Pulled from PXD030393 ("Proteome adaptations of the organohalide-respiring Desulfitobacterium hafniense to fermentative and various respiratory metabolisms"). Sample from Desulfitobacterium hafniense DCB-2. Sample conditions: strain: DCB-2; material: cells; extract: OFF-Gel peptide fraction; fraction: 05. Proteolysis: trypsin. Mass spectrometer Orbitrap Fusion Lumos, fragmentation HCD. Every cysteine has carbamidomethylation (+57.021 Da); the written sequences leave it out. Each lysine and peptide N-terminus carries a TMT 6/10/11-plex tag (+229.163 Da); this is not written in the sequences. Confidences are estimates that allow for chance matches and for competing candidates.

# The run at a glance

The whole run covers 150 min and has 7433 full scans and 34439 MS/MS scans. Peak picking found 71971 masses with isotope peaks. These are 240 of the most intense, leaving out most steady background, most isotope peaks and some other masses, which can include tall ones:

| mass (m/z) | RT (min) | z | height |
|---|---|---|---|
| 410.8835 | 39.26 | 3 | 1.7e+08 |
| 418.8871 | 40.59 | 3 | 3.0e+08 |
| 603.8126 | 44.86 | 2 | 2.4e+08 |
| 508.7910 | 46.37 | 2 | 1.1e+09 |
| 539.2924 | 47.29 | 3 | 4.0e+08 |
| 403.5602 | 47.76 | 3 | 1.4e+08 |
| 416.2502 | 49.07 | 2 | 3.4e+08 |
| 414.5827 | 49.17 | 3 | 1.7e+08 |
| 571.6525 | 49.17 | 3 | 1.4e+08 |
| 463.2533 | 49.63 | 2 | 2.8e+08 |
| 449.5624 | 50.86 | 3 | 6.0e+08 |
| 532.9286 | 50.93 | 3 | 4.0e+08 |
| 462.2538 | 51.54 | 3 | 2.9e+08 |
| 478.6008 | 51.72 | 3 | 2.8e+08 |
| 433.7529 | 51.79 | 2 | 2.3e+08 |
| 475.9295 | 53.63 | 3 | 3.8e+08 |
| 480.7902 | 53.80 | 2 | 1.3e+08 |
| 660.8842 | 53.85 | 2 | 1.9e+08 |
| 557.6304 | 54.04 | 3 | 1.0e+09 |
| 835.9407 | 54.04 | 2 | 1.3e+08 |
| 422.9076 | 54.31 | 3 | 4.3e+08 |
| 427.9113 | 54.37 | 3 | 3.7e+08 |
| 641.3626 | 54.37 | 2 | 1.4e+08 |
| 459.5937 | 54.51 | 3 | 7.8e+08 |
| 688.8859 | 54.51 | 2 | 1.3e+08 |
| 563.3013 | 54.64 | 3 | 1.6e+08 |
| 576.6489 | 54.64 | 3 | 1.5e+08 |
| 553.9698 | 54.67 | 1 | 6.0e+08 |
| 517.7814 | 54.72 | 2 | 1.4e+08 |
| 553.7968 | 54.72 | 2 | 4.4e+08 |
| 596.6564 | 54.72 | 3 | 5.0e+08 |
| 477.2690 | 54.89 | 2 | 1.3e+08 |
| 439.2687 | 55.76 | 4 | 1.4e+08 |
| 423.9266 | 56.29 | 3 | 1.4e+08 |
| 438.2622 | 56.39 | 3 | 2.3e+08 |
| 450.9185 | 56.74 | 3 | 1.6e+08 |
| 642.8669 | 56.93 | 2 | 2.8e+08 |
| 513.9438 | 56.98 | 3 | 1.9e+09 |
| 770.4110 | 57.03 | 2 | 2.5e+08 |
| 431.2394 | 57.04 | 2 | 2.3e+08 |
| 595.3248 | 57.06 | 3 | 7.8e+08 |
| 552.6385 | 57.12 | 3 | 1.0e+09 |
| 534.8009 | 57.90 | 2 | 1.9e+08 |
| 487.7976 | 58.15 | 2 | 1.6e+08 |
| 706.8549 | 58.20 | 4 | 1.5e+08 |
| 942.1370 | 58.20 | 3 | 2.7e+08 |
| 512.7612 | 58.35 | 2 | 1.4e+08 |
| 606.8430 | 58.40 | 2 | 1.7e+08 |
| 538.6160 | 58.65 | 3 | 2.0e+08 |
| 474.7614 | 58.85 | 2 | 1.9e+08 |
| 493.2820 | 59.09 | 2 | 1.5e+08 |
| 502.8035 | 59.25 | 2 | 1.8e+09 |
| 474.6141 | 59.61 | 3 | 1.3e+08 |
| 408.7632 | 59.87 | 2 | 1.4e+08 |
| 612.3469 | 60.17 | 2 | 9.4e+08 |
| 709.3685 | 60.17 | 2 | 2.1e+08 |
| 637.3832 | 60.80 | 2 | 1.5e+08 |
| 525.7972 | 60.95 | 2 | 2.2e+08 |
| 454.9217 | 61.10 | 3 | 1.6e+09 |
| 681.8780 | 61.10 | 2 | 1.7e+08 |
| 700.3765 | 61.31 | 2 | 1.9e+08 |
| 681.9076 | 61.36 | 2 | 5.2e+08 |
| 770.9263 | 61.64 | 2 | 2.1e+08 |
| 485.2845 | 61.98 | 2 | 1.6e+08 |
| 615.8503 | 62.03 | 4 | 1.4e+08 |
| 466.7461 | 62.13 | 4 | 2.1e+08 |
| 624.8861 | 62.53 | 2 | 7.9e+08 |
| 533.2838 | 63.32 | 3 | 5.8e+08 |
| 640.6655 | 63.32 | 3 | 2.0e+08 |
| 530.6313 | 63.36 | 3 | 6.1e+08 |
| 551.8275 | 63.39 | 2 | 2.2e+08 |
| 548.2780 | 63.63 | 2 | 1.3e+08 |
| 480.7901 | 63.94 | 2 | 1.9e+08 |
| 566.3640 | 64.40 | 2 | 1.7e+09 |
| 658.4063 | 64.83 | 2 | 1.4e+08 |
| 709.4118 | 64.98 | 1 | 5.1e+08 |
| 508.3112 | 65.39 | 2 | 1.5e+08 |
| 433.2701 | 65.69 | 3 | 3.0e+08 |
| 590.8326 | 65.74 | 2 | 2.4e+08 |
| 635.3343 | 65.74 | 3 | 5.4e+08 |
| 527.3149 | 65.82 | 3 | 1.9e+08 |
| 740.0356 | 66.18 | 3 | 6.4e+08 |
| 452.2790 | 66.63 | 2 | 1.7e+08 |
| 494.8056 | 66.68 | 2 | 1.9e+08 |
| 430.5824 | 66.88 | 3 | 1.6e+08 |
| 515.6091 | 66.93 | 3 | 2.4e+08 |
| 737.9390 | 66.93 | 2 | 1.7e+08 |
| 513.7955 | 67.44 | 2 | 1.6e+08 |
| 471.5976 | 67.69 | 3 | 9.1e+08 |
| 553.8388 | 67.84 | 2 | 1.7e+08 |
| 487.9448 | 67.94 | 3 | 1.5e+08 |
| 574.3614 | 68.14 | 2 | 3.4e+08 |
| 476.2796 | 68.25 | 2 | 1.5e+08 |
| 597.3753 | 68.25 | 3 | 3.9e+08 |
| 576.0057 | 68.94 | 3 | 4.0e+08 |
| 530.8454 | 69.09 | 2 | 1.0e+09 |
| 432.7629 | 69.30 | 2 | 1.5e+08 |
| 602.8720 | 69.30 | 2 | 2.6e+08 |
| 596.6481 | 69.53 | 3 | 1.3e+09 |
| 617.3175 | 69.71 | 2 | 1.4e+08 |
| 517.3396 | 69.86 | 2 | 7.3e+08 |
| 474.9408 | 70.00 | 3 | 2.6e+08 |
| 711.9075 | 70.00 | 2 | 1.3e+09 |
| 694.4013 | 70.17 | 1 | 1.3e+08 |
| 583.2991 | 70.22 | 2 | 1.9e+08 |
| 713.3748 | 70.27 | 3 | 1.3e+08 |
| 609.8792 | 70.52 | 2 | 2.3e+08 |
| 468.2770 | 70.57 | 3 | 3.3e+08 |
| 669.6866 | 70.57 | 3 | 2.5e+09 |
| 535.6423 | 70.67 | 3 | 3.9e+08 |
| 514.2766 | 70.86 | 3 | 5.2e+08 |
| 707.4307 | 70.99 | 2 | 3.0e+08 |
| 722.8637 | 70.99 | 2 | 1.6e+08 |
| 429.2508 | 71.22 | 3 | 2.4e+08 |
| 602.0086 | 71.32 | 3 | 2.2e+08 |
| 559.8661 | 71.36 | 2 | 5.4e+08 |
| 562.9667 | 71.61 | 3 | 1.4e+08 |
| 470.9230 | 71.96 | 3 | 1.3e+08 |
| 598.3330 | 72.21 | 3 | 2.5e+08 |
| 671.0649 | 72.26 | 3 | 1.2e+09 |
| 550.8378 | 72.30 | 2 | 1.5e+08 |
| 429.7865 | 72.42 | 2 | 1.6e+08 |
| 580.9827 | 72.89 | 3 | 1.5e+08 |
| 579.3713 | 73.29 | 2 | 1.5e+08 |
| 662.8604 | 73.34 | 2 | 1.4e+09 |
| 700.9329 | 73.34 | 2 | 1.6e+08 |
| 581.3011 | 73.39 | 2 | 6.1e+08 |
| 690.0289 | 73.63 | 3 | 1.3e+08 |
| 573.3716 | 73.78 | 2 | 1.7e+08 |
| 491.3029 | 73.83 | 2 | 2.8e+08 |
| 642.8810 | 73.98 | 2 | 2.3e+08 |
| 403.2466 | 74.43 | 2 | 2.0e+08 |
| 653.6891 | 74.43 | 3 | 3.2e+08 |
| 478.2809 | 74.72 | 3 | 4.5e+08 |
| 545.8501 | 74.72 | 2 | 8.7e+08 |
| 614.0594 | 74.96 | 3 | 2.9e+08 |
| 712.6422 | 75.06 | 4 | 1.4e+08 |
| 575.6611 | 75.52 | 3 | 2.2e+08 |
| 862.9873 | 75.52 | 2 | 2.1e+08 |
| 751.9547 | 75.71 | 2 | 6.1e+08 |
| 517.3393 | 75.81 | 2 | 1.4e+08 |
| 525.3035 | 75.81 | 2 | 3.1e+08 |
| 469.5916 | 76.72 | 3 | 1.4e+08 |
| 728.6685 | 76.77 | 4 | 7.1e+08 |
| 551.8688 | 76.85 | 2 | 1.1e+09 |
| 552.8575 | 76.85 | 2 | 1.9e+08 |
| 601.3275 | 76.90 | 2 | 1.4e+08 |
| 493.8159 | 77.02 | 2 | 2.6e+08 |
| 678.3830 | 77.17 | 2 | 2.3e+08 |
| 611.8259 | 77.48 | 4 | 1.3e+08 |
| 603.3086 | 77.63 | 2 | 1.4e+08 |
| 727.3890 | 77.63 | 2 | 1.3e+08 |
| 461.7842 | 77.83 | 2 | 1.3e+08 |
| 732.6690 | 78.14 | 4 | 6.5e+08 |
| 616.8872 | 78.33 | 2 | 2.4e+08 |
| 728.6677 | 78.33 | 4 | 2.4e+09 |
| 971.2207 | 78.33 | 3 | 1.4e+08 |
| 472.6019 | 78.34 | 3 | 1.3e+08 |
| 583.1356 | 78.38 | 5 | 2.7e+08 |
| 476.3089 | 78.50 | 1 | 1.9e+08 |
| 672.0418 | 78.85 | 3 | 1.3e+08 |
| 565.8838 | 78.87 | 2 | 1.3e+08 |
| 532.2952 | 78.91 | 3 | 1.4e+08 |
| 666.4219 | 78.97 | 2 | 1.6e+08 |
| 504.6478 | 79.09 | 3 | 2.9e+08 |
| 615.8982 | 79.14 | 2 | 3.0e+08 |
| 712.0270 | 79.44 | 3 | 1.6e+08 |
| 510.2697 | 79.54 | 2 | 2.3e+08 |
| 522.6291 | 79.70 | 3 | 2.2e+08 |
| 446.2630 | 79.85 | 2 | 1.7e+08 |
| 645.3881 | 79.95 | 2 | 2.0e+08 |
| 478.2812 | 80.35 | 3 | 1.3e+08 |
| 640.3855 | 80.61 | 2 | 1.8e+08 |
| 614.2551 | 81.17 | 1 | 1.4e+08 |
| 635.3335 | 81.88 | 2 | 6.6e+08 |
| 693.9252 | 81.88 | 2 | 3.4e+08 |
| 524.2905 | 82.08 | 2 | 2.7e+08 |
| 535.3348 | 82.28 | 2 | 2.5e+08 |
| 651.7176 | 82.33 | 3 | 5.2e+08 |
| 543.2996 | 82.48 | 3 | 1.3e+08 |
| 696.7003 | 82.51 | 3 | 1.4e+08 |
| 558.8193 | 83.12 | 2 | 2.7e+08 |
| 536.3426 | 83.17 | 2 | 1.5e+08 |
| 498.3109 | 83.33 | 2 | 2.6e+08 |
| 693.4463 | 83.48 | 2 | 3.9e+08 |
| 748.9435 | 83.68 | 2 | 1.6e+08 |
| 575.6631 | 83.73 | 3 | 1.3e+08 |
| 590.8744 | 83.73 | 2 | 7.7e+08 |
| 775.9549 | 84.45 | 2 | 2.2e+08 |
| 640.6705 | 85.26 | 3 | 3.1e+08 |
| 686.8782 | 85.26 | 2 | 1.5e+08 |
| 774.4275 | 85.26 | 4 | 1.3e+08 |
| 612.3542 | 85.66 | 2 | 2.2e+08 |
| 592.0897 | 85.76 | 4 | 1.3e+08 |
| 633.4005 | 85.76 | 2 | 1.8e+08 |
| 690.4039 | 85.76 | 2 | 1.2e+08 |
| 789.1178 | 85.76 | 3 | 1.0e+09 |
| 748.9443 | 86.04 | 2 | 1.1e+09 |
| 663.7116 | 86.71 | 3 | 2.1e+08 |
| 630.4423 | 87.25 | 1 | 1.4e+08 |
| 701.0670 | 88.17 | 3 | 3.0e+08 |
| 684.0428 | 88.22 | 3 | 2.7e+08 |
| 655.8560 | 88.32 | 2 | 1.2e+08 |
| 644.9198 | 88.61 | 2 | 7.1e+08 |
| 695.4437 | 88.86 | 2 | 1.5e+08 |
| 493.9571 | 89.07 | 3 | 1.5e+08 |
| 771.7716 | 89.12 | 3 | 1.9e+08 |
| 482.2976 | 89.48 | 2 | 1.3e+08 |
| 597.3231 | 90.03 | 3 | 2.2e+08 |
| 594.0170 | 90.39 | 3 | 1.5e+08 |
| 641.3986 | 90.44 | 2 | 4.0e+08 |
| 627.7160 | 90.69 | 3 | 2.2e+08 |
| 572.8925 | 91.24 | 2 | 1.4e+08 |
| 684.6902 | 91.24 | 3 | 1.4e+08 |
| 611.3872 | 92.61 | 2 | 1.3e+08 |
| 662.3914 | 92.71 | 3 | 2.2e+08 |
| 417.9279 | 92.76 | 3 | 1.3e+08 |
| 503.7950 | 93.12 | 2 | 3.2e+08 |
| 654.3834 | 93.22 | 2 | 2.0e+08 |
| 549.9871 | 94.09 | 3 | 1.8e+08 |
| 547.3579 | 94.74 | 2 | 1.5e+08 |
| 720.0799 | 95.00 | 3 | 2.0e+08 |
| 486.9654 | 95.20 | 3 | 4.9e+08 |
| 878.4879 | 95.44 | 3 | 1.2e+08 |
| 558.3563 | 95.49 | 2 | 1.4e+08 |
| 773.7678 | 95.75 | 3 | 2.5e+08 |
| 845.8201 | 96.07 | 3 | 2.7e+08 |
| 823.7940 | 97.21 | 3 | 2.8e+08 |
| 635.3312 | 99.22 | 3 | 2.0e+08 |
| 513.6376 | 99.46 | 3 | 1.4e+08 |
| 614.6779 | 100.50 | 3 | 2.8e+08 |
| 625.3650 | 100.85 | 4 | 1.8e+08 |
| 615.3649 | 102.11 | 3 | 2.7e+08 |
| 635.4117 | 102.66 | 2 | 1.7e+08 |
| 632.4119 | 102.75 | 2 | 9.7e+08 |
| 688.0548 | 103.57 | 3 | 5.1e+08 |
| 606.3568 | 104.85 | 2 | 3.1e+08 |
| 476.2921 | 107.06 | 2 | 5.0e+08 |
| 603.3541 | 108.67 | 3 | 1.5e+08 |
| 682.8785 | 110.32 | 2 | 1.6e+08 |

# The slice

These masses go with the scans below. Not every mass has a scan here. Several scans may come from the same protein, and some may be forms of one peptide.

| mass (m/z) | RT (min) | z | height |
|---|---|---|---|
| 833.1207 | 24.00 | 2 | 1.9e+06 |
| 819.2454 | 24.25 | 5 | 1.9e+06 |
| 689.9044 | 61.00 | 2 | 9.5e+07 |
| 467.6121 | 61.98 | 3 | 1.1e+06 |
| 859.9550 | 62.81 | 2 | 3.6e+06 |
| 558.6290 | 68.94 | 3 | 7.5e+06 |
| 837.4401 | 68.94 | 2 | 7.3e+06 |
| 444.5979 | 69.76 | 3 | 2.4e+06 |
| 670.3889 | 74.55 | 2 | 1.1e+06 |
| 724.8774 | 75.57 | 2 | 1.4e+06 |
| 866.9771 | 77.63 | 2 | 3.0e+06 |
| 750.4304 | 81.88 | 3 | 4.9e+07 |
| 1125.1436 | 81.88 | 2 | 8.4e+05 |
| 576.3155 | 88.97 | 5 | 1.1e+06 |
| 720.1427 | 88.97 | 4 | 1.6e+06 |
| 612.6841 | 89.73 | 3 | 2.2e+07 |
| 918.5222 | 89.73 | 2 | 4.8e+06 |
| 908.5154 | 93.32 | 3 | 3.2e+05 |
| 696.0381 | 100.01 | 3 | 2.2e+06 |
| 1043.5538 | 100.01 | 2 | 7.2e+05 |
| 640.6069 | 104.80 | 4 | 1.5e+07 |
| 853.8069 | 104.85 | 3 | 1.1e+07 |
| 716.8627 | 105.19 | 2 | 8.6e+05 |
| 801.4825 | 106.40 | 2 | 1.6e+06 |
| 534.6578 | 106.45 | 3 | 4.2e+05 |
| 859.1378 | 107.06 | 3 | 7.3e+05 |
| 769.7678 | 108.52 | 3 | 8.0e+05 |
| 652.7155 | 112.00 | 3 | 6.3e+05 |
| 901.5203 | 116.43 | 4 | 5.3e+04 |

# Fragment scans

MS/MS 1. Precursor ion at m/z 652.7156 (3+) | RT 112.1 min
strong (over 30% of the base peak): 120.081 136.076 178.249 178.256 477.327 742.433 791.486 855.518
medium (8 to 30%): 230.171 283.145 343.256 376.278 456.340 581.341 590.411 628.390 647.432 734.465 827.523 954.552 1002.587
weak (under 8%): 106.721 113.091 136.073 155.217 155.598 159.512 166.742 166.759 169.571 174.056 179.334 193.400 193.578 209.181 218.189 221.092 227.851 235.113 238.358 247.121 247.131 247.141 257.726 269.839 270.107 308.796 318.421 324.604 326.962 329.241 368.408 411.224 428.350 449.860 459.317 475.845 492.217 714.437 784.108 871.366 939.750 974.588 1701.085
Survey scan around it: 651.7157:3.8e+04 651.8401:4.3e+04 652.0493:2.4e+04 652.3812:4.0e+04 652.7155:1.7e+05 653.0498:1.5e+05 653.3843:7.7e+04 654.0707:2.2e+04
Possible sequences:
1. ILGDNIFYGSGLTK | confident, 99%
From: Glucose-1-phosphate thymidylyltransferase (Dhaf_4472, B8FWH6)
Marked peaks:
120.081  immonium F
136.076  immonium Y
221.092  YG internal
230.171  tag ion
343.256  b1
376.278  y1
428.350  a2
456.340  b2
459.317  y2-H2O
477.327  y2
590.411  y3
628.390  b4
647.432  y4
714.437  a5
734.465  y5
742.433  b5
791.486  y6
827.523  a6
855.518  b6
954.552  y7
974.588  a7
1002.587  b7

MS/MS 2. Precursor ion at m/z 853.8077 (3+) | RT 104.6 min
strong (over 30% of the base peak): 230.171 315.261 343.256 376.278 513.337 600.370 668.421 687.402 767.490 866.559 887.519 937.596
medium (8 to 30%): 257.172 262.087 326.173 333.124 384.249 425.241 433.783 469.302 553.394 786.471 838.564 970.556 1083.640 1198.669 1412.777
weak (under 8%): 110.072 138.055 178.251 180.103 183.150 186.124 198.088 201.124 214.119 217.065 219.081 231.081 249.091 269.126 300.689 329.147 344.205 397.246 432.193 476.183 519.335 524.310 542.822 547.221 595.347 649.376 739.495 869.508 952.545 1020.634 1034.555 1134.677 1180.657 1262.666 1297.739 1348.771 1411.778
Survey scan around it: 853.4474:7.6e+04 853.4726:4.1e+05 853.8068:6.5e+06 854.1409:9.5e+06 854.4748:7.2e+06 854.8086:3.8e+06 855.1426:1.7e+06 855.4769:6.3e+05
Possible sequences:
1. IPIDVVAM(+15.99)NVDLM(+15.99)TVSSHK | confident, 99%
From: Cysteine desulfurase IscS (iscS, B8FQR1)
Marked peaks:
110.072  immonium H
186.124  NV-CO internal
201.124  TV internal
214.119  NV internal
219.081  AM(+15.99) internal
230.171  tag ion
231.081  M(+15.99)T-H2O internal
249.091  M(+15.99)T internal
257.172  y2++
262.087  M(+15.99)N internal
300.689  y3++
315.261  a1
326.173  PID internal
329.147  NVD internal
333.124  AM(+15.99)N internal
343.256  b1
344.205  y4++
376.278  y1
425.241  PIDV internal
432.193  VAM(+15.99)N internal
476.183  M(+15.99)NVD internal
513.337  y2
524.310  PIDVV internal
553.394  b3
595.347  PIDVVA internal
600.370  y3
668.421  b4
687.402  y4
739.495  a5
767.490  b5
786.471  y5
838.564  a6
866.559  b6
869.508  y6-H2O
887.519  y6
937.596  b7
970.556  y7-CH4SO
1020.634  b8-CH4SO
1034.555  y7
1083.640  y8-CH4SO
1134.677  b9-CH4SO
1180.657  b9-H2O
1198.669  b9
1262.666  y9
1297.739  b10
1348.771  b11-CH4SO
1411.778  y11-CH4SO
1412.777  b11

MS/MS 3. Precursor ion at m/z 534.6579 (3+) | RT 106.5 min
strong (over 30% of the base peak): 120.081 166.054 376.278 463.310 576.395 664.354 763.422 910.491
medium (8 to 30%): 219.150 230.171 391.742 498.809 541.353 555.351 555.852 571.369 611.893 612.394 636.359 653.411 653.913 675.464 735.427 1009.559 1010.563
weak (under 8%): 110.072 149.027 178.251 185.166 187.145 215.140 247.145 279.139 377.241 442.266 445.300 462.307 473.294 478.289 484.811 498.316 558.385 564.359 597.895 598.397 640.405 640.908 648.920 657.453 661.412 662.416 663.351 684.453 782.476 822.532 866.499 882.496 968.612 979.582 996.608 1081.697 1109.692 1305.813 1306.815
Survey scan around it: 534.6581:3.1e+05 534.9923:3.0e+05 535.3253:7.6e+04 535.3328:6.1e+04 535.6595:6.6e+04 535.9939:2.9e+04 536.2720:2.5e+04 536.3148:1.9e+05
Possible sequences:
1. AIRPDTILITIM(+15.99) | confident, 99%
From: Cysteine desulfurase IscS (iscS, B8FQR1)
Marked peaks:
166.054  y1
215.140  y2-CH4SO
230.171  tag ion
279.139  y2
391.742  b5++
442.266  b6++
498.809  b7++
555.351  b8++
555.852  b8++ isotope
611.893  b9++
612.394  b9++ isotope
653.411  b10-H2O++
662.416  b10++
782.476  b5
866.499  b6-NH3
968.612  a7
979.582  b7-NH3
996.608  b7
1081.697  a8
1109.692  b8
1305.813  b10-H2O

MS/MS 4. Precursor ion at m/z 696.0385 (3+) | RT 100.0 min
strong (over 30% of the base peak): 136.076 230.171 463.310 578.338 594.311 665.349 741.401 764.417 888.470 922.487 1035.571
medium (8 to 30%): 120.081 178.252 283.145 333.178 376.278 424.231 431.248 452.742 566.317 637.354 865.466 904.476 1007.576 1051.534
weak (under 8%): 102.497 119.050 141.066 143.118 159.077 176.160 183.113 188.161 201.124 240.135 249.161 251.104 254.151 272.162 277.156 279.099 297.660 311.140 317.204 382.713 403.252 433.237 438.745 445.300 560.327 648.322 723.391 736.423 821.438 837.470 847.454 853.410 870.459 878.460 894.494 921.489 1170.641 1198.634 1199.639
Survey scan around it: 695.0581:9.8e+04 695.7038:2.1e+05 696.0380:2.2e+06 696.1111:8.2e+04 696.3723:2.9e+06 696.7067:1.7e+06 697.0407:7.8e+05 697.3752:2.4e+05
Possible sequences:
1. SNYAVTGLYFYDSK | confident, 99%
From: Glucose-1-phosphate thymidylyltransferase (Dhaf_4472, B8FWH6)
Marked peaks:
120.081  immonium F
136.076  immonium Y
141.066  TG-H2O internal
159.077  TG internal
183.113  VT-H2O internal
201.124  VT internal
230.171  tag ion
249.161  LY-CO internal
251.104  YD-CO internal
254.151  AVT-H2O internal
272.162  AVT internal
277.156  LY internal
279.099  YD internal
283.145  YF-CO internal
311.140  YF internal
317.204  b1
376.278  y1
403.252  a2
431.248  b2
445.300  y2-H2O
463.310  y2
560.327  y3-H2O
566.317  a3
578.338  y3
594.311  b3
637.354  a4
648.322  b4-NH3
665.349  b4
723.391  y4-H2O
736.423  a5
741.401  y4
764.417  b5
837.470  a6
847.454  b6-H2O
865.466  b6
870.459  y5-H2O
888.470  y5
894.494  a7
904.476  b7-H2O
922.487  b7
1007.576  a8
1035.571  b8
1051.534  y6
1170.641  a9
1198.634  b9
1199.639  b9 isotope

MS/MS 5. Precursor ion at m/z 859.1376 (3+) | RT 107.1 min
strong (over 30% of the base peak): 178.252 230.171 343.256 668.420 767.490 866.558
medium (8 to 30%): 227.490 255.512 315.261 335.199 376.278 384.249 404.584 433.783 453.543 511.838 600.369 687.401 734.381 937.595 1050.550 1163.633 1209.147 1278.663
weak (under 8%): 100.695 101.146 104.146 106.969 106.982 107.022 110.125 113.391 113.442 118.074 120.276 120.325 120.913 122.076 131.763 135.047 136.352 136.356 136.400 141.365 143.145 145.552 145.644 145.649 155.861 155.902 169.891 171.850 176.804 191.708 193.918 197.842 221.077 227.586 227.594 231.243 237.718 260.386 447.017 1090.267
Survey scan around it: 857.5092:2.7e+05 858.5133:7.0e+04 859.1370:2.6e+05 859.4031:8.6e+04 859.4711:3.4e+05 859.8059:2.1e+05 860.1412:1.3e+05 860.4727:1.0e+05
Compared with scan 2, the neutral mass is about 15.99 Da heavier. Recurring here: that scan's b1, b4, b5, b6, b7, y1, y3 and y4. Moved by the same mass: scan 2's y7 to 1050.550, y9 to 1278.663.
Possible sequences:
1. IPIDVVAM(+15.99)NVDLM(+31.99)TVSSHK | leaning, 80%
From: Cysteine desulfurase IscS (iscS, B8FQR1), if the peptide is right
Marked peaks:
230.171  tag ion
315.261  a1
335.199  y4-H2O++
343.256  b1
376.278  y1
600.369  y3
668.420  b4
687.401  y4
767.490  b5
866.558  b6
937.595  b7
1050.550  y7
1163.633  y8
1278.663  y9

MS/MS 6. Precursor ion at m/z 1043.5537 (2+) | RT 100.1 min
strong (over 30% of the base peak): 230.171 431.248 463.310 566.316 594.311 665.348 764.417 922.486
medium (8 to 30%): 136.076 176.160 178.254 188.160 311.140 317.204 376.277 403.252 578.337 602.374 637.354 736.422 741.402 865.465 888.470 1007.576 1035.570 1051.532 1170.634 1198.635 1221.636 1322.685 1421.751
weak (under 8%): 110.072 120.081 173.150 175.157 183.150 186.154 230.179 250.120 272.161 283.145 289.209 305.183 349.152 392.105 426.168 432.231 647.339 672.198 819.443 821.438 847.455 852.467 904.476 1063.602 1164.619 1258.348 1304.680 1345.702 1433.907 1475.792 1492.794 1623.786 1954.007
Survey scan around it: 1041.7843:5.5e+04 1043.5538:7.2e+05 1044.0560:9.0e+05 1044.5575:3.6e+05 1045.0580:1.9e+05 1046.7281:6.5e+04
Same neutral mass as scan 4, at another charge and at about the same time. Recurring here: scan 4's b8, b9, y1, y2, y3, y4, y5 and y6.
Possible sequences:
1. SNYAVTGLYFYDSK | confident, 99%
From: Glucose-1-phosphate thymidylyltransferase (Dhaf_4472, B8FWH6)
Marked peaks:
120.081  immonium F
136.076  immonium Y
230.171  tag ion
272.161  AVT internal
283.145  YF-CO internal
289.209  a1
311.140  YF internal
317.204  b1
349.152  NYA internal
376.277  y1
403.252  a2
426.168  FYD internal
431.248  b2
463.310  y2
566.316  a3
578.337  y3
594.311  b3
637.354  a4
647.339  b4-H2O
665.348  b4
736.422  a5
741.402  y4
764.417  b5
847.455  b6-H2O
865.465  b6
888.470  y5
904.476  b7-H2O
922.486  b7
1007.576  a8
1035.570  b8
1051.532  y6
1164.619  y7
1170.634  a9
1198.635  b9
1221.636  y8
1304.680  y9-H2O
1322.685  y9
1345.702  b10
1421.751  y10
1492.794  y11
1623.786  b12

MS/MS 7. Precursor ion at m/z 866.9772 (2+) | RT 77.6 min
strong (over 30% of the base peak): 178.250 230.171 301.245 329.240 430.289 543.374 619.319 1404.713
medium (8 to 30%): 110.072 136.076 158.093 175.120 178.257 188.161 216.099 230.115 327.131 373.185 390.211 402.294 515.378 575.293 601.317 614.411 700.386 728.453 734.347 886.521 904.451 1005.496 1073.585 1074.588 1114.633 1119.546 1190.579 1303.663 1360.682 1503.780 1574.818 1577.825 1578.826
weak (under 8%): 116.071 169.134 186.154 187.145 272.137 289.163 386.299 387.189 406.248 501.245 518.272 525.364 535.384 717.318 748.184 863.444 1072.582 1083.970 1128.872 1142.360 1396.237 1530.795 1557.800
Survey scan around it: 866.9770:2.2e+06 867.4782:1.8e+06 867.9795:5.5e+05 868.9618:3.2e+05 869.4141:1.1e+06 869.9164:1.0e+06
Possible sequences:
1. VTLANTGLDTQTGGR | confident, 99%
From: Glucose-1-phosphate cytidylyltransferase (Dhaf_4187, B8FTV2)
Marked peaks:
158.093  y1-NH3
175.120  y1
216.099  NT internal
230.115  TQ internal
230.171  tag ion
272.137  y3-NH3
289.163  y3
301.245  a1
329.240  b1
373.185  y4-NH3
387.189  TGLD internal
390.211  y4
402.294  a2
430.289  b2
501.245  y5-NH3
515.378  a3
518.272  y5
525.364  b3-H2O
543.374  b3
614.411  b4
619.319  y6
717.318  y7-NH3
728.453  b5
734.347  y7
886.521  b7
904.451  y9
1005.496  y10
1114.633  b9
1119.546  y11
1190.579  y12
1303.663  y13
1404.713  y14

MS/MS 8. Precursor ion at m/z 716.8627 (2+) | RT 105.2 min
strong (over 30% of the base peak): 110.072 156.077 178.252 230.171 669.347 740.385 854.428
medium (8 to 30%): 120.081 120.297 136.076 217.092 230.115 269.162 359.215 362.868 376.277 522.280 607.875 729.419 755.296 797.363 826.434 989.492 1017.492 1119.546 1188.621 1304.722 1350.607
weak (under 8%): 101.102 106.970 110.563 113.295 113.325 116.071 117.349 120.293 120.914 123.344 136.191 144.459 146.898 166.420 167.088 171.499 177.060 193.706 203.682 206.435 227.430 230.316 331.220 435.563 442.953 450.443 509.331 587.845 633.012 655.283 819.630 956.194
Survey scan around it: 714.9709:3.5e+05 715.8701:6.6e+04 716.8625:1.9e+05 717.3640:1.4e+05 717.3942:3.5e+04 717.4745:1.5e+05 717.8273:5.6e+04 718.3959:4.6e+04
Possible sequences:
1. EYFANYFLH | confident, 99%
From: Glucose-1-phosphate cytidylyltransferase (Dhaf_4187, B8FTV2)
Marked peaks:
110.072  immonium H
120.081  immonium F
136.076  immonium Y
156.077  y1
230.171  tag ion
269.162  y2
331.220  a1
359.215  b1
522.280  b2
669.347  b3
740.385  b4
826.434  a5
854.428  b5
989.492  a6
1017.492  b6

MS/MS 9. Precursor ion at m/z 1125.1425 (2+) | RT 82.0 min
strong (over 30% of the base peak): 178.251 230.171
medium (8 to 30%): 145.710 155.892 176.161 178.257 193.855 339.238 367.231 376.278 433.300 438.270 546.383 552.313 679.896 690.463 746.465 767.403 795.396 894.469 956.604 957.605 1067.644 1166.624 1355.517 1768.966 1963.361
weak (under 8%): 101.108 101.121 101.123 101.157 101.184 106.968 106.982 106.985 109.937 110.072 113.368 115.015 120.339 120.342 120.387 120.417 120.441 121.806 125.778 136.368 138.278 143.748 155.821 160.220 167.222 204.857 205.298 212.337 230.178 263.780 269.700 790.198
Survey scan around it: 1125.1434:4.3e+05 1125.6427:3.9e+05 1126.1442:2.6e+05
Possible sequences:
1. HANNEVGTIQPIAEIGK | confident, 99%
From: Cysteine desulfurase IscS (iscS, B8FQR1)
Marked peaks:
110.072  immonium H
230.171  tag ion
339.238  a1
367.231  b1
376.278  y1
433.300  y2
438.270  b2
546.383  y3
552.313  b3
746.465  y5
767.403  a5
795.396  b5
894.469  b6
956.604  y7
1067.644  y8-NH3

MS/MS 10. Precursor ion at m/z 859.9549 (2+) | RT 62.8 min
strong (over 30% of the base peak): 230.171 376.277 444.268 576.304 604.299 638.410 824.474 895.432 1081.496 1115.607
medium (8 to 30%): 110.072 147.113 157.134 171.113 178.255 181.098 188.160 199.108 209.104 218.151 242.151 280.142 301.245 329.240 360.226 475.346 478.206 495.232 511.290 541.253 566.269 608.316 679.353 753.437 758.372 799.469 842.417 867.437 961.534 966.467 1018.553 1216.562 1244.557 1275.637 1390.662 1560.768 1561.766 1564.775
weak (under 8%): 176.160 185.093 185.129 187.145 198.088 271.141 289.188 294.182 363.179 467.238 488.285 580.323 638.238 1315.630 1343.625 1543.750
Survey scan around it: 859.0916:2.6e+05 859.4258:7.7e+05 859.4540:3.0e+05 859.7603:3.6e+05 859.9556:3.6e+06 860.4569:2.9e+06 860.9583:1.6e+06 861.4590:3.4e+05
Possible sequences: no reliable match

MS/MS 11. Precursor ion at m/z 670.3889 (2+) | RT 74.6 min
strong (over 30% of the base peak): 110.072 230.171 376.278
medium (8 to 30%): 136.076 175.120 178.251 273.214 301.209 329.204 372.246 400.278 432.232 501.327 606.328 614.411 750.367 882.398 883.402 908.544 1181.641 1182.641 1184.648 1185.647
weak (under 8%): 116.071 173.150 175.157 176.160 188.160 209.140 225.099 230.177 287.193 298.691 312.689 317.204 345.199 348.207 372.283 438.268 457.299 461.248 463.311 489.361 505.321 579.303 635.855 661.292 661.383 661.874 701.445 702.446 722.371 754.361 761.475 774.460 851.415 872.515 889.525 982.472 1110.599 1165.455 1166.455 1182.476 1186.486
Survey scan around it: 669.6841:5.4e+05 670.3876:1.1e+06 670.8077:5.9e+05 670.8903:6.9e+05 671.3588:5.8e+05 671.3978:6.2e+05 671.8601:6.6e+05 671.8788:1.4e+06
Possible sequences:
1. SDFGNTLK | confident, 99%
From: Transcriptional regulator, XRE family (Dhaf_0650, B8FVS9)
Marked peaks:
230.171  tag ion
317.204  b1
376.278  y1
432.232  b2
489.361  y2
579.303  b3
661.383  prec-H2O++
661.874  prec-NH3++
722.371  a5
750.367  b5
761.475  y5
851.415  b6
908.544  y6

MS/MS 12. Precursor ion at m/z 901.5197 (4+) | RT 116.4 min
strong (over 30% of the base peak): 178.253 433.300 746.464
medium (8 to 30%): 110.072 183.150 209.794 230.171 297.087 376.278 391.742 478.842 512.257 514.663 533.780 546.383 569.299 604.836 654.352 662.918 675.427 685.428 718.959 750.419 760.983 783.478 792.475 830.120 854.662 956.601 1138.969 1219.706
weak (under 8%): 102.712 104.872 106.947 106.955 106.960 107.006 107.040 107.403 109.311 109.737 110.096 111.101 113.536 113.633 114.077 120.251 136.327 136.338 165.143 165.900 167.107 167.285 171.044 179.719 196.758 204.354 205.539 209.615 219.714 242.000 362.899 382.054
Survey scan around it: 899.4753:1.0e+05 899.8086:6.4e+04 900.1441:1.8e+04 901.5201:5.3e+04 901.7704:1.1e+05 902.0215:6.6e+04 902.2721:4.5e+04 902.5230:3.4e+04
Against scan 9, this peptide measures about 1353.78 Da heavier. Recurring here: scan 9's y1, y2, y3, y5 and y7.
Possible sequences:
1. AIRPDTILITIM(+15.99)HANNEVGTIQPIAEIGK | fairly confident, 90%
From: Cysteine desulfurase IscS (iscS, B8FQR1)
Marked peaks:
110.072  immonium H
230.171  tag ion
376.278  y1
391.742  b5++
433.300  y2
546.383  y3
675.427  y4
718.959  b11++
746.464  y5
783.478  b12-H2O++
792.475  b12++
956.601  y7

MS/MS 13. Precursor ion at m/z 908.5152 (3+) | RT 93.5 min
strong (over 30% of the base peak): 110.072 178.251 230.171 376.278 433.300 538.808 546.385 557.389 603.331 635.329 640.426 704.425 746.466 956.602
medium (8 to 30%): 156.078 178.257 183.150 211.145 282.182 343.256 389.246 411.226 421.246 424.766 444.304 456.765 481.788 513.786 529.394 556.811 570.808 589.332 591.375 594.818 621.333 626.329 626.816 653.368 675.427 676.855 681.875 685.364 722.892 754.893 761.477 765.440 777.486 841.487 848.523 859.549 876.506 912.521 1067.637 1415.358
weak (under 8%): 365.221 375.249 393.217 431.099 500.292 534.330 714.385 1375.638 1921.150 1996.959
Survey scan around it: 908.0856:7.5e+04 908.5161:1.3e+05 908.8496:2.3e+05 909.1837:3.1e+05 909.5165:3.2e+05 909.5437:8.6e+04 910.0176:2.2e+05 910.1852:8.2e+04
Compared with scan 12, this peptide measures about 879.53 Da lighter. Shared peaks include that scan's y1, y2, y3, y4, y5 and y7.
Possible sequences:
1. ITIM(+15.99)HANNEVGTIQPIAEIGK | confident, 99%
From: Cysteine desulfurase IscS (iscS, B8FQR1)
Marked peaks:
110.072  immonium H
183.150  PI-CO internal
211.145  PI internal
230.171  tag ion
282.182  PIA internal
343.256  b1
365.221  y5-NH3++
376.278  y1
411.226  PIAE internal
421.246  b5++
433.300  y2
444.304  b2
456.765  b6++
513.786  b7++
529.394  a3
546.385  y3
557.389  b3
570.808  b8++
626.329  b9-H2O++
626.816  b9-NH3++
635.329  b9++
640.426  b4-CH4SO
675.427  y4
704.425  b4
746.466  y5
754.893  b12-H2O++
777.486  b5-CH4SO
841.487  b5
848.523  b6-CH4SO
859.549  y6
912.521  b6
956.602  y7
1067.637  y8-NH3

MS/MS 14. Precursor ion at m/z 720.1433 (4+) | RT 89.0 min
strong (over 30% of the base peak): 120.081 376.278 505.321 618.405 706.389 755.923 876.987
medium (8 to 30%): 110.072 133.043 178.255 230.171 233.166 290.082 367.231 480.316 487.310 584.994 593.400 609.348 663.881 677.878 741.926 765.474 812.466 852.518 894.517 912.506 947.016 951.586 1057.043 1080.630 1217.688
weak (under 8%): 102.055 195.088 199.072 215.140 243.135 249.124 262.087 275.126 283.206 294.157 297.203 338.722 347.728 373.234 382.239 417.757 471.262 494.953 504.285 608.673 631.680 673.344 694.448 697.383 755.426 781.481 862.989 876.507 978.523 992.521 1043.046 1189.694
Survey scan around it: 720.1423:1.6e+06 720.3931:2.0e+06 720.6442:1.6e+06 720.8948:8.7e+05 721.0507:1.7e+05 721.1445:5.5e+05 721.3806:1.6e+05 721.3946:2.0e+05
Possible sequences:
1. HIITSAVEHHGVLEACEFLEK | confident, 99%
From: Cysteine desulfurase IscS (iscS, B8FQR1)
Marked peaks:
102.055  immonium E
110.072  immonium H
120.081  immonium F
133.043  immonium C(cam)
195.088  HG internal
215.140  IT internal
230.171  tag ion
243.135  LE internal
262.087  CE-CO internal
275.126  HH internal
290.082  CE internal
294.157  HGV internal
297.203  b3++
338.722  b4-H2O++
347.728  b4++
367.231  b1
376.278  y1
382.239  b5-H2O++
417.757  b6-H2O++
471.262  b11+++
480.316  b2
487.310  y2-H2O
504.285  b12+++
505.321  y2
584.994  b14+++
593.400  b3
608.673  b15+++
609.348  b9++
618.405  y3
677.878  b10++
694.448  b4
697.383  b11-H2O++
706.389  b11++
755.923  b12++
765.474  y4
781.481  b5
812.466  b13++
852.518  b6
876.507  y5-H2O
876.987  b14++
894.517  y5
912.506  b15++
951.586  b7
992.521  b16++
1057.043  b17++
1080.630  b8
1189.694  a9
1217.688  b9

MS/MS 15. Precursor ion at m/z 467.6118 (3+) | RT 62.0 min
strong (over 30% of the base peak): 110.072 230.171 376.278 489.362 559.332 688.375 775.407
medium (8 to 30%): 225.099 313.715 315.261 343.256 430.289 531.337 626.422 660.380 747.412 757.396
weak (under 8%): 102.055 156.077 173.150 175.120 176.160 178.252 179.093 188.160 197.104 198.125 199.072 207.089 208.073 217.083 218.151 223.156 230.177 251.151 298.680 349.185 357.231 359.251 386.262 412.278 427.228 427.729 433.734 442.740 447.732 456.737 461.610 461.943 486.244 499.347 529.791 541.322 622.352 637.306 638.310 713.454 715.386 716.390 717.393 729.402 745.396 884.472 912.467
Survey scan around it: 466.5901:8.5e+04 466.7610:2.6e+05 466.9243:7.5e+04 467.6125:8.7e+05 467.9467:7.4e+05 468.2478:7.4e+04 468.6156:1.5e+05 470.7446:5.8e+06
Possible sequences:
1. ISEESHLK | confident, 99%
From: Glucose-1-phosphate cytidylyltransferase (Dhaf_4187, B8FTV2)
Marked peaks:
102.055  immonium E
110.072  immonium H
197.104  SH-CO internal
199.072  SE-H2O internal
207.089  SH-H2O internal
217.083  SE internal
223.156  HL-CO internal
225.099  SH internal
230.171  tag ion
251.151  HL internal
313.715  y3++
315.261  a1
343.256  b1
357.231  y4++
359.251  y1-NH3
376.278  y1
412.278  b2-H2O
430.289  b2
447.732  b6-H2O++
456.737  b6++
461.610  prec-H2O+++
461.943  prec-H2O+++ isotope
489.362  y2
529.791  y7++
531.337  a3
541.322  b3-H2O
559.332  b3
626.422  y3
660.380  a4
688.375  b4
713.454  y4
747.412  a5
757.396  b5-H2O
775.407  b5
884.472  a6
912.467  b6

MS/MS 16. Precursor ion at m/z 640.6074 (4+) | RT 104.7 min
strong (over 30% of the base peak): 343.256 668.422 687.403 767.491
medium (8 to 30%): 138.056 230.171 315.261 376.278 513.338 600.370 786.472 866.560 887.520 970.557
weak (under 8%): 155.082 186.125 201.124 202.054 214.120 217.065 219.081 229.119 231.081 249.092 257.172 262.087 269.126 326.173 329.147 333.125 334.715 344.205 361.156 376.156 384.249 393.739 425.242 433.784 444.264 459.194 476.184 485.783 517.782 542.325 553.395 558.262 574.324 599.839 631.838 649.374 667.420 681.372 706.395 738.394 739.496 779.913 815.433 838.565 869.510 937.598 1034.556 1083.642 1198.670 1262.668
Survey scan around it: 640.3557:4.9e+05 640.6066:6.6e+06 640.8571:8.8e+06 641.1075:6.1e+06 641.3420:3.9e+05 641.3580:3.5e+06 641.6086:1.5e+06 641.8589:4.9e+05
The same neutral mass as scan 2, at another charge and at about the same time. The peaks in common include scan 2's y2++, y3, y4, y4++, y5, y6, y7 and y9.
Possible sequences:
1. IPIDVVAM(+15.99)NVDLM(+15.99)TVSSHK | confident, 99%
From: Cysteine desulfurase IscS (iscS, B8FQR1)
Marked peaks:
186.125  NV-CO internal
201.124  TV internal
214.120  NV internal
219.081  AM(+15.99) internal
229.119  ID internal
230.171  tag ion
231.081  M(+15.99)T-H2O internal
249.092  M(+15.99)T internal
257.172  y2++
262.087  M(+15.99)N internal
315.261  a1
326.173  PID internal
329.147  NVD internal
333.125  AM(+15.99)N internal
343.256  b1
344.205  y4++
361.156  M(+15.99)NV internal
376.156  DLM(+15.99) internal
376.278  y1
393.739  y5++
425.242  PIDV internal
444.264  y6++
476.184  M(+15.99)NVD internal
485.783  y7-CH4SO++
513.338  y2
517.782  y7++
542.325  y8-CH4SO++
553.395  b3
574.324  y8++
599.839  y9-CH4SO++
600.370  y3
631.838  y9++
649.374  y10-CH4SO++
668.422  b4
681.372  y10++
687.403  y4
706.395  y11-CH4SO++
738.394  y11++
739.496  a5
767.491  b5
786.472  y5
838.565  a6
866.560  b6
869.510  y6-H2O
887.520  y6
937.598  b7
970.557  y7-CH4SO
1034.556  y7
1083.642  y8-CH4SO
1198.670  b9
1262.668  y9

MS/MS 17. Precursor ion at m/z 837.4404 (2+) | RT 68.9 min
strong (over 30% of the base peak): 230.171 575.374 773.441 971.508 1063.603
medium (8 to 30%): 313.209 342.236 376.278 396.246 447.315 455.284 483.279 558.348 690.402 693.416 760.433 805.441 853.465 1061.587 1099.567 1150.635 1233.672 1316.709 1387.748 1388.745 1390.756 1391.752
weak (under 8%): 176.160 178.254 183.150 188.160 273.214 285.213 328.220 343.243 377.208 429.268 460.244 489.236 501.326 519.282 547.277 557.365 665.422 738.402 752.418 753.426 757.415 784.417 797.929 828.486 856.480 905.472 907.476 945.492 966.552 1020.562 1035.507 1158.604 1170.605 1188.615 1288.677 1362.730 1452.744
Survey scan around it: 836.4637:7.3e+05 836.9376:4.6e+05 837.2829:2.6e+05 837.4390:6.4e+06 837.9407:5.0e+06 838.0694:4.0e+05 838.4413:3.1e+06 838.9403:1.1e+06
Possible sequences:
1. M(+15.99)M(+15.99)SPLYDQAK | confident, 99%
From: Cysteine desulfurase IscS (iscS, B8FQR1)
Marked peaks:
230.171  tag ion
376.278  y1
377.208  b1
447.315  y2
460.244  b2-CH4SO
489.236  PLYD internal
547.277  b3-CH4SO
557.365  y3-H2O
558.348  y3-NH3
575.374  y3
690.402  y4
757.415  b5-CH4SO
805.441  prec-CH4SO++
853.465  y5
966.552  y6
1035.507  b7-CH4SO
1063.603  y7
1150.635  y8
1233.672  y9-CH4SO

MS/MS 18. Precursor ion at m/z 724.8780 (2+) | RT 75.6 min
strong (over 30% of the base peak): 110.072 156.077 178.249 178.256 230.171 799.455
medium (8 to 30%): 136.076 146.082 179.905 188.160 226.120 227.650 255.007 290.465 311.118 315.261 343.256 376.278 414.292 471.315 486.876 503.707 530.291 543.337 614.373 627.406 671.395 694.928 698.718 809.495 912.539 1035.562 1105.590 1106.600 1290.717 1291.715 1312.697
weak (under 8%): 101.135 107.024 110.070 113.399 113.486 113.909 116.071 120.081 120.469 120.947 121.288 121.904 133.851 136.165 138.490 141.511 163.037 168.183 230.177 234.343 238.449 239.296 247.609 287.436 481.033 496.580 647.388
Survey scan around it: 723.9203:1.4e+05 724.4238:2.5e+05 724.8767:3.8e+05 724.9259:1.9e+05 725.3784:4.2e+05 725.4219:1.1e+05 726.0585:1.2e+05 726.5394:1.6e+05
Possible sequences:
1. LAEAGQIM(+15.99)AYH | confident, 99%
From: Glucose-1-phosphate cytidylyltransferase (Dhaf_4187, B8FTV2)
Marked peaks:
110.072  immonium H
136.076  immonium Y
156.077  y1
230.171  tag ion
315.261  a1
343.256  b1
414.292  b2
543.337  b3
614.373  b4
671.395  b5
799.455  b6
912.539  b7

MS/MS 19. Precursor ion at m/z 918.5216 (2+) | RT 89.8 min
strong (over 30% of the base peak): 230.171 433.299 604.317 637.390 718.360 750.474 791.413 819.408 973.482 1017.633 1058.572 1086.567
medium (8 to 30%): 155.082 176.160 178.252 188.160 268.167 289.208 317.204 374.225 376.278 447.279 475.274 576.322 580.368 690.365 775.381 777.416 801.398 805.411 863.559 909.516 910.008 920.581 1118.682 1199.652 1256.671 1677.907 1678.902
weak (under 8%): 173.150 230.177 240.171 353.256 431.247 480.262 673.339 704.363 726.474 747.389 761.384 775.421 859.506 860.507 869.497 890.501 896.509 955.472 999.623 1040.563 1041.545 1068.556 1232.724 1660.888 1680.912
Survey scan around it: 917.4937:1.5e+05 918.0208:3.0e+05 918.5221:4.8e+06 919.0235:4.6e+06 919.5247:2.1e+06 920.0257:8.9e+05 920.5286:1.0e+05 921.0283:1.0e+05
Possible sequences:
1. SGTENTPGIIGFGK | confident, 99%
From: Cysteine desulfurase IscS (iscS, B8FQR1)
Marked peaks:
155.082  PG internal
230.171  tag ion
268.167  PGI internal
289.208  a1
317.204  b1
374.225  b2
376.278  y1
433.299  y2
447.279  a3
475.274  b3
576.322  a4
580.368  y3
604.317  b4
637.390  y4
690.365  a5
718.360  b5
750.474  y5
791.413  a6
801.398  b6-H2O
819.408  b6
863.559  y6
909.516  prec-H2O++
910.008  prec-NH3++
920.581  y7
955.472  b8-H2O
973.482  b8
1017.633  y8
1058.572  a9
1068.556  b9-H2O
1086.567  b9
1118.682  y9
1199.652  b10
1232.724  y10
1256.671  b11

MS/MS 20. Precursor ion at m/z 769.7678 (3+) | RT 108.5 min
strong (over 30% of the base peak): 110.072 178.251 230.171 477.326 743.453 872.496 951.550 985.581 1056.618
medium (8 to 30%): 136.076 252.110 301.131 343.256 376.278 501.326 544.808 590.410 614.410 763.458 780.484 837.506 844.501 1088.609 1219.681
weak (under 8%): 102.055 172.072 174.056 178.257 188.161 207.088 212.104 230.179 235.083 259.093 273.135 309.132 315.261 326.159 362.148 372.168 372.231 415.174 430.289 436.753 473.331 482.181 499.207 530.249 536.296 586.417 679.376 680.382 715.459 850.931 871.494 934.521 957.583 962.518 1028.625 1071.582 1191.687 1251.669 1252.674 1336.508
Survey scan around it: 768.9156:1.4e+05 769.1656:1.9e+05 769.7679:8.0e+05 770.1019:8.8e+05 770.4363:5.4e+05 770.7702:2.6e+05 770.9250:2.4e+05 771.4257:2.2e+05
Possible sequences:
1. ISALEEIAYHNGW(+3.99)ITK | fairly confident, 90%
From: Glucose-1-phosphate thymidylyltransferase (Dhaf_4472, B8FWH6)
Marked peaks:
102.055  immonium E
110.072  immonium H
136.076  immonium Y
172.072  NG internal
230.171  tag ion
252.110  HN internal
259.093  EE internal
273.135  YH-CO internal
301.131  YH internal
309.132  HNG internal
315.261  a1
343.256  b1
362.148  NGW(+3.99) internal
372.168  AYH internal
376.278  y1
415.174  YHN internal
430.289  b2
473.331  a3
477.326  y2
499.207  HNGW(+3.99) internal
501.326  b3
536.296  y7-NH3++
544.808  y7++
586.417  a4
590.410  y3
614.410  b4
715.459  a5
743.453  b5
763.458  y4-NH3
780.484  y4
837.506  y5
844.501  a6
850.931  b13-NH3++
872.496  b6
934.521  y6-NH3
951.550  y6
957.583  a7
985.581  b7
1028.625  a8
1056.618  b8
1071.582  y7-NH3
1088.609  y7
1191.687  a9
1219.681  b9
1251.669  y8

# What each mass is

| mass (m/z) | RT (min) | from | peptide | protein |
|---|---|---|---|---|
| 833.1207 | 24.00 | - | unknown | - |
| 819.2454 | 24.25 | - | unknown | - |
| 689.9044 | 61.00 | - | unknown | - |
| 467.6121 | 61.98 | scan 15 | ISEESHLK | Glucose-1-phosphate cytidylyltransferase (B8FTV2) |
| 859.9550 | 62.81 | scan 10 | unknown | - |
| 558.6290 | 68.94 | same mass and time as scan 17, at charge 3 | M(+15.99)M(+15.99)SPLYDQAK | iscS |
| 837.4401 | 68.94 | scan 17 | M(+15.99)M(+15.99)SPLYDQAK | iscS |
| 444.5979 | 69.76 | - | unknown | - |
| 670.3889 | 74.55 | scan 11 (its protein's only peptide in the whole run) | SDFGNTLK | Transcriptional regulator, XRE family (B8FVS9) (rests on one peptide) |
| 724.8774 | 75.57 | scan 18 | LAEAGQIM(+15.99)AYH | Glucose-1-phosphate cytidylyltransferase (B8FTV2) |
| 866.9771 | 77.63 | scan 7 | VTLANTGLDTQTGGR | Glucose-1-phosphate cytidylyltransferase (B8FTV2) |
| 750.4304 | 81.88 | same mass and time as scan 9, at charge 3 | HANNEVGTIQPIAEIGK | iscS |
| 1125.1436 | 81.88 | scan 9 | HANNEVGTIQPIAEIGK | iscS |
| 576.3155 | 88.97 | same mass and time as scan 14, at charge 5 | HIITSAVEHHGVLEACEFLEK | iscS |
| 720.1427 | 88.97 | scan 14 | HIITSAVEHHGVLEACEFLEK | iscS |
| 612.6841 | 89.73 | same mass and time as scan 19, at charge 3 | SGTENTPGIIGFGK | iscS |
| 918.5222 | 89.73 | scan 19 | SGTENTPGIIGFGK | iscS |
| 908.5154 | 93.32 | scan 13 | ITIM(+15.99)HANNEVGTIQPIAEIGK | iscS |
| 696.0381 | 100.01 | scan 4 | SNYAVTGLYFYDSK | Glucose-1-phosphate thymidylyltransferase (B8FWH6) |
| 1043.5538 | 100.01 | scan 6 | SNYAVTGLYFYDSK | Glucose-1-phosphate thymidylyltransferase (B8FWH6) |
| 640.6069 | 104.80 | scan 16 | IPIDVVAM(+15.99)NVDLM(+15.99)TVSSHK | iscS |
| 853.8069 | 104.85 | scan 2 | IPIDVVAM(+15.99)NVDLM(+15.99)TVSSHK | iscS |
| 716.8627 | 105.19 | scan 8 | EYFANYFLH | Glucose-1-phosphate cytidylyltransferase (B8FTV2) |
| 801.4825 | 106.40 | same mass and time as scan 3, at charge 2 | AIRPDTILITIM(+15.99) | iscS |
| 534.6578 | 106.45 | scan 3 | AIRPDTILITIM(+15.99) | iscS |
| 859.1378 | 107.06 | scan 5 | IPIDVVAM(+15.99)NVDLM(+31.99)TVSSHK (uncertain) | iscS, if the peptide is right |
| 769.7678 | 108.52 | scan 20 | ISALEEIAYHNGW(+3.99)ITK | Glucose-1-phosphate thymidylyltransferase (B8FWH6) |
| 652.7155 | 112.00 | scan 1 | ILGDNIFYGSGLTK | Glucose-1-phosphate thymidylyltransferase (B8FWH6) |
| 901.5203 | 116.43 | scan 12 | AIRPDTILITIM(+15.99)HANNEVGTIQPIAEIGK | iscS |

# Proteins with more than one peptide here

- Scans 1, 4, 6 and 20: 3 peptides of Glucose-1-phosphate thymidylyltransferase (Dhaf_4472, B8FWH6). These scans cover residues 105-118, 166-179 and 248-263 of its 292 residues.
- Scans 2, 3, 9, 12, 13, 14, 16, 17 and 19: 8 peptides of Cysteine desulfurase IscS (iscS, B8FQR1). These scans cover residues 92-112, 136-164, 184-202, 235-248 and 381-390 of its 400 residues. Scan 5 may belong here too.
- Scans 7, 8, 15 and 18: 4 peptides of Glucose-1-phosphate cytidylyltransferase (Dhaf_4187, B8FTV2). These scans cover residues 14-21, 62-70, 96-110 and 216-226 of its 258 residues.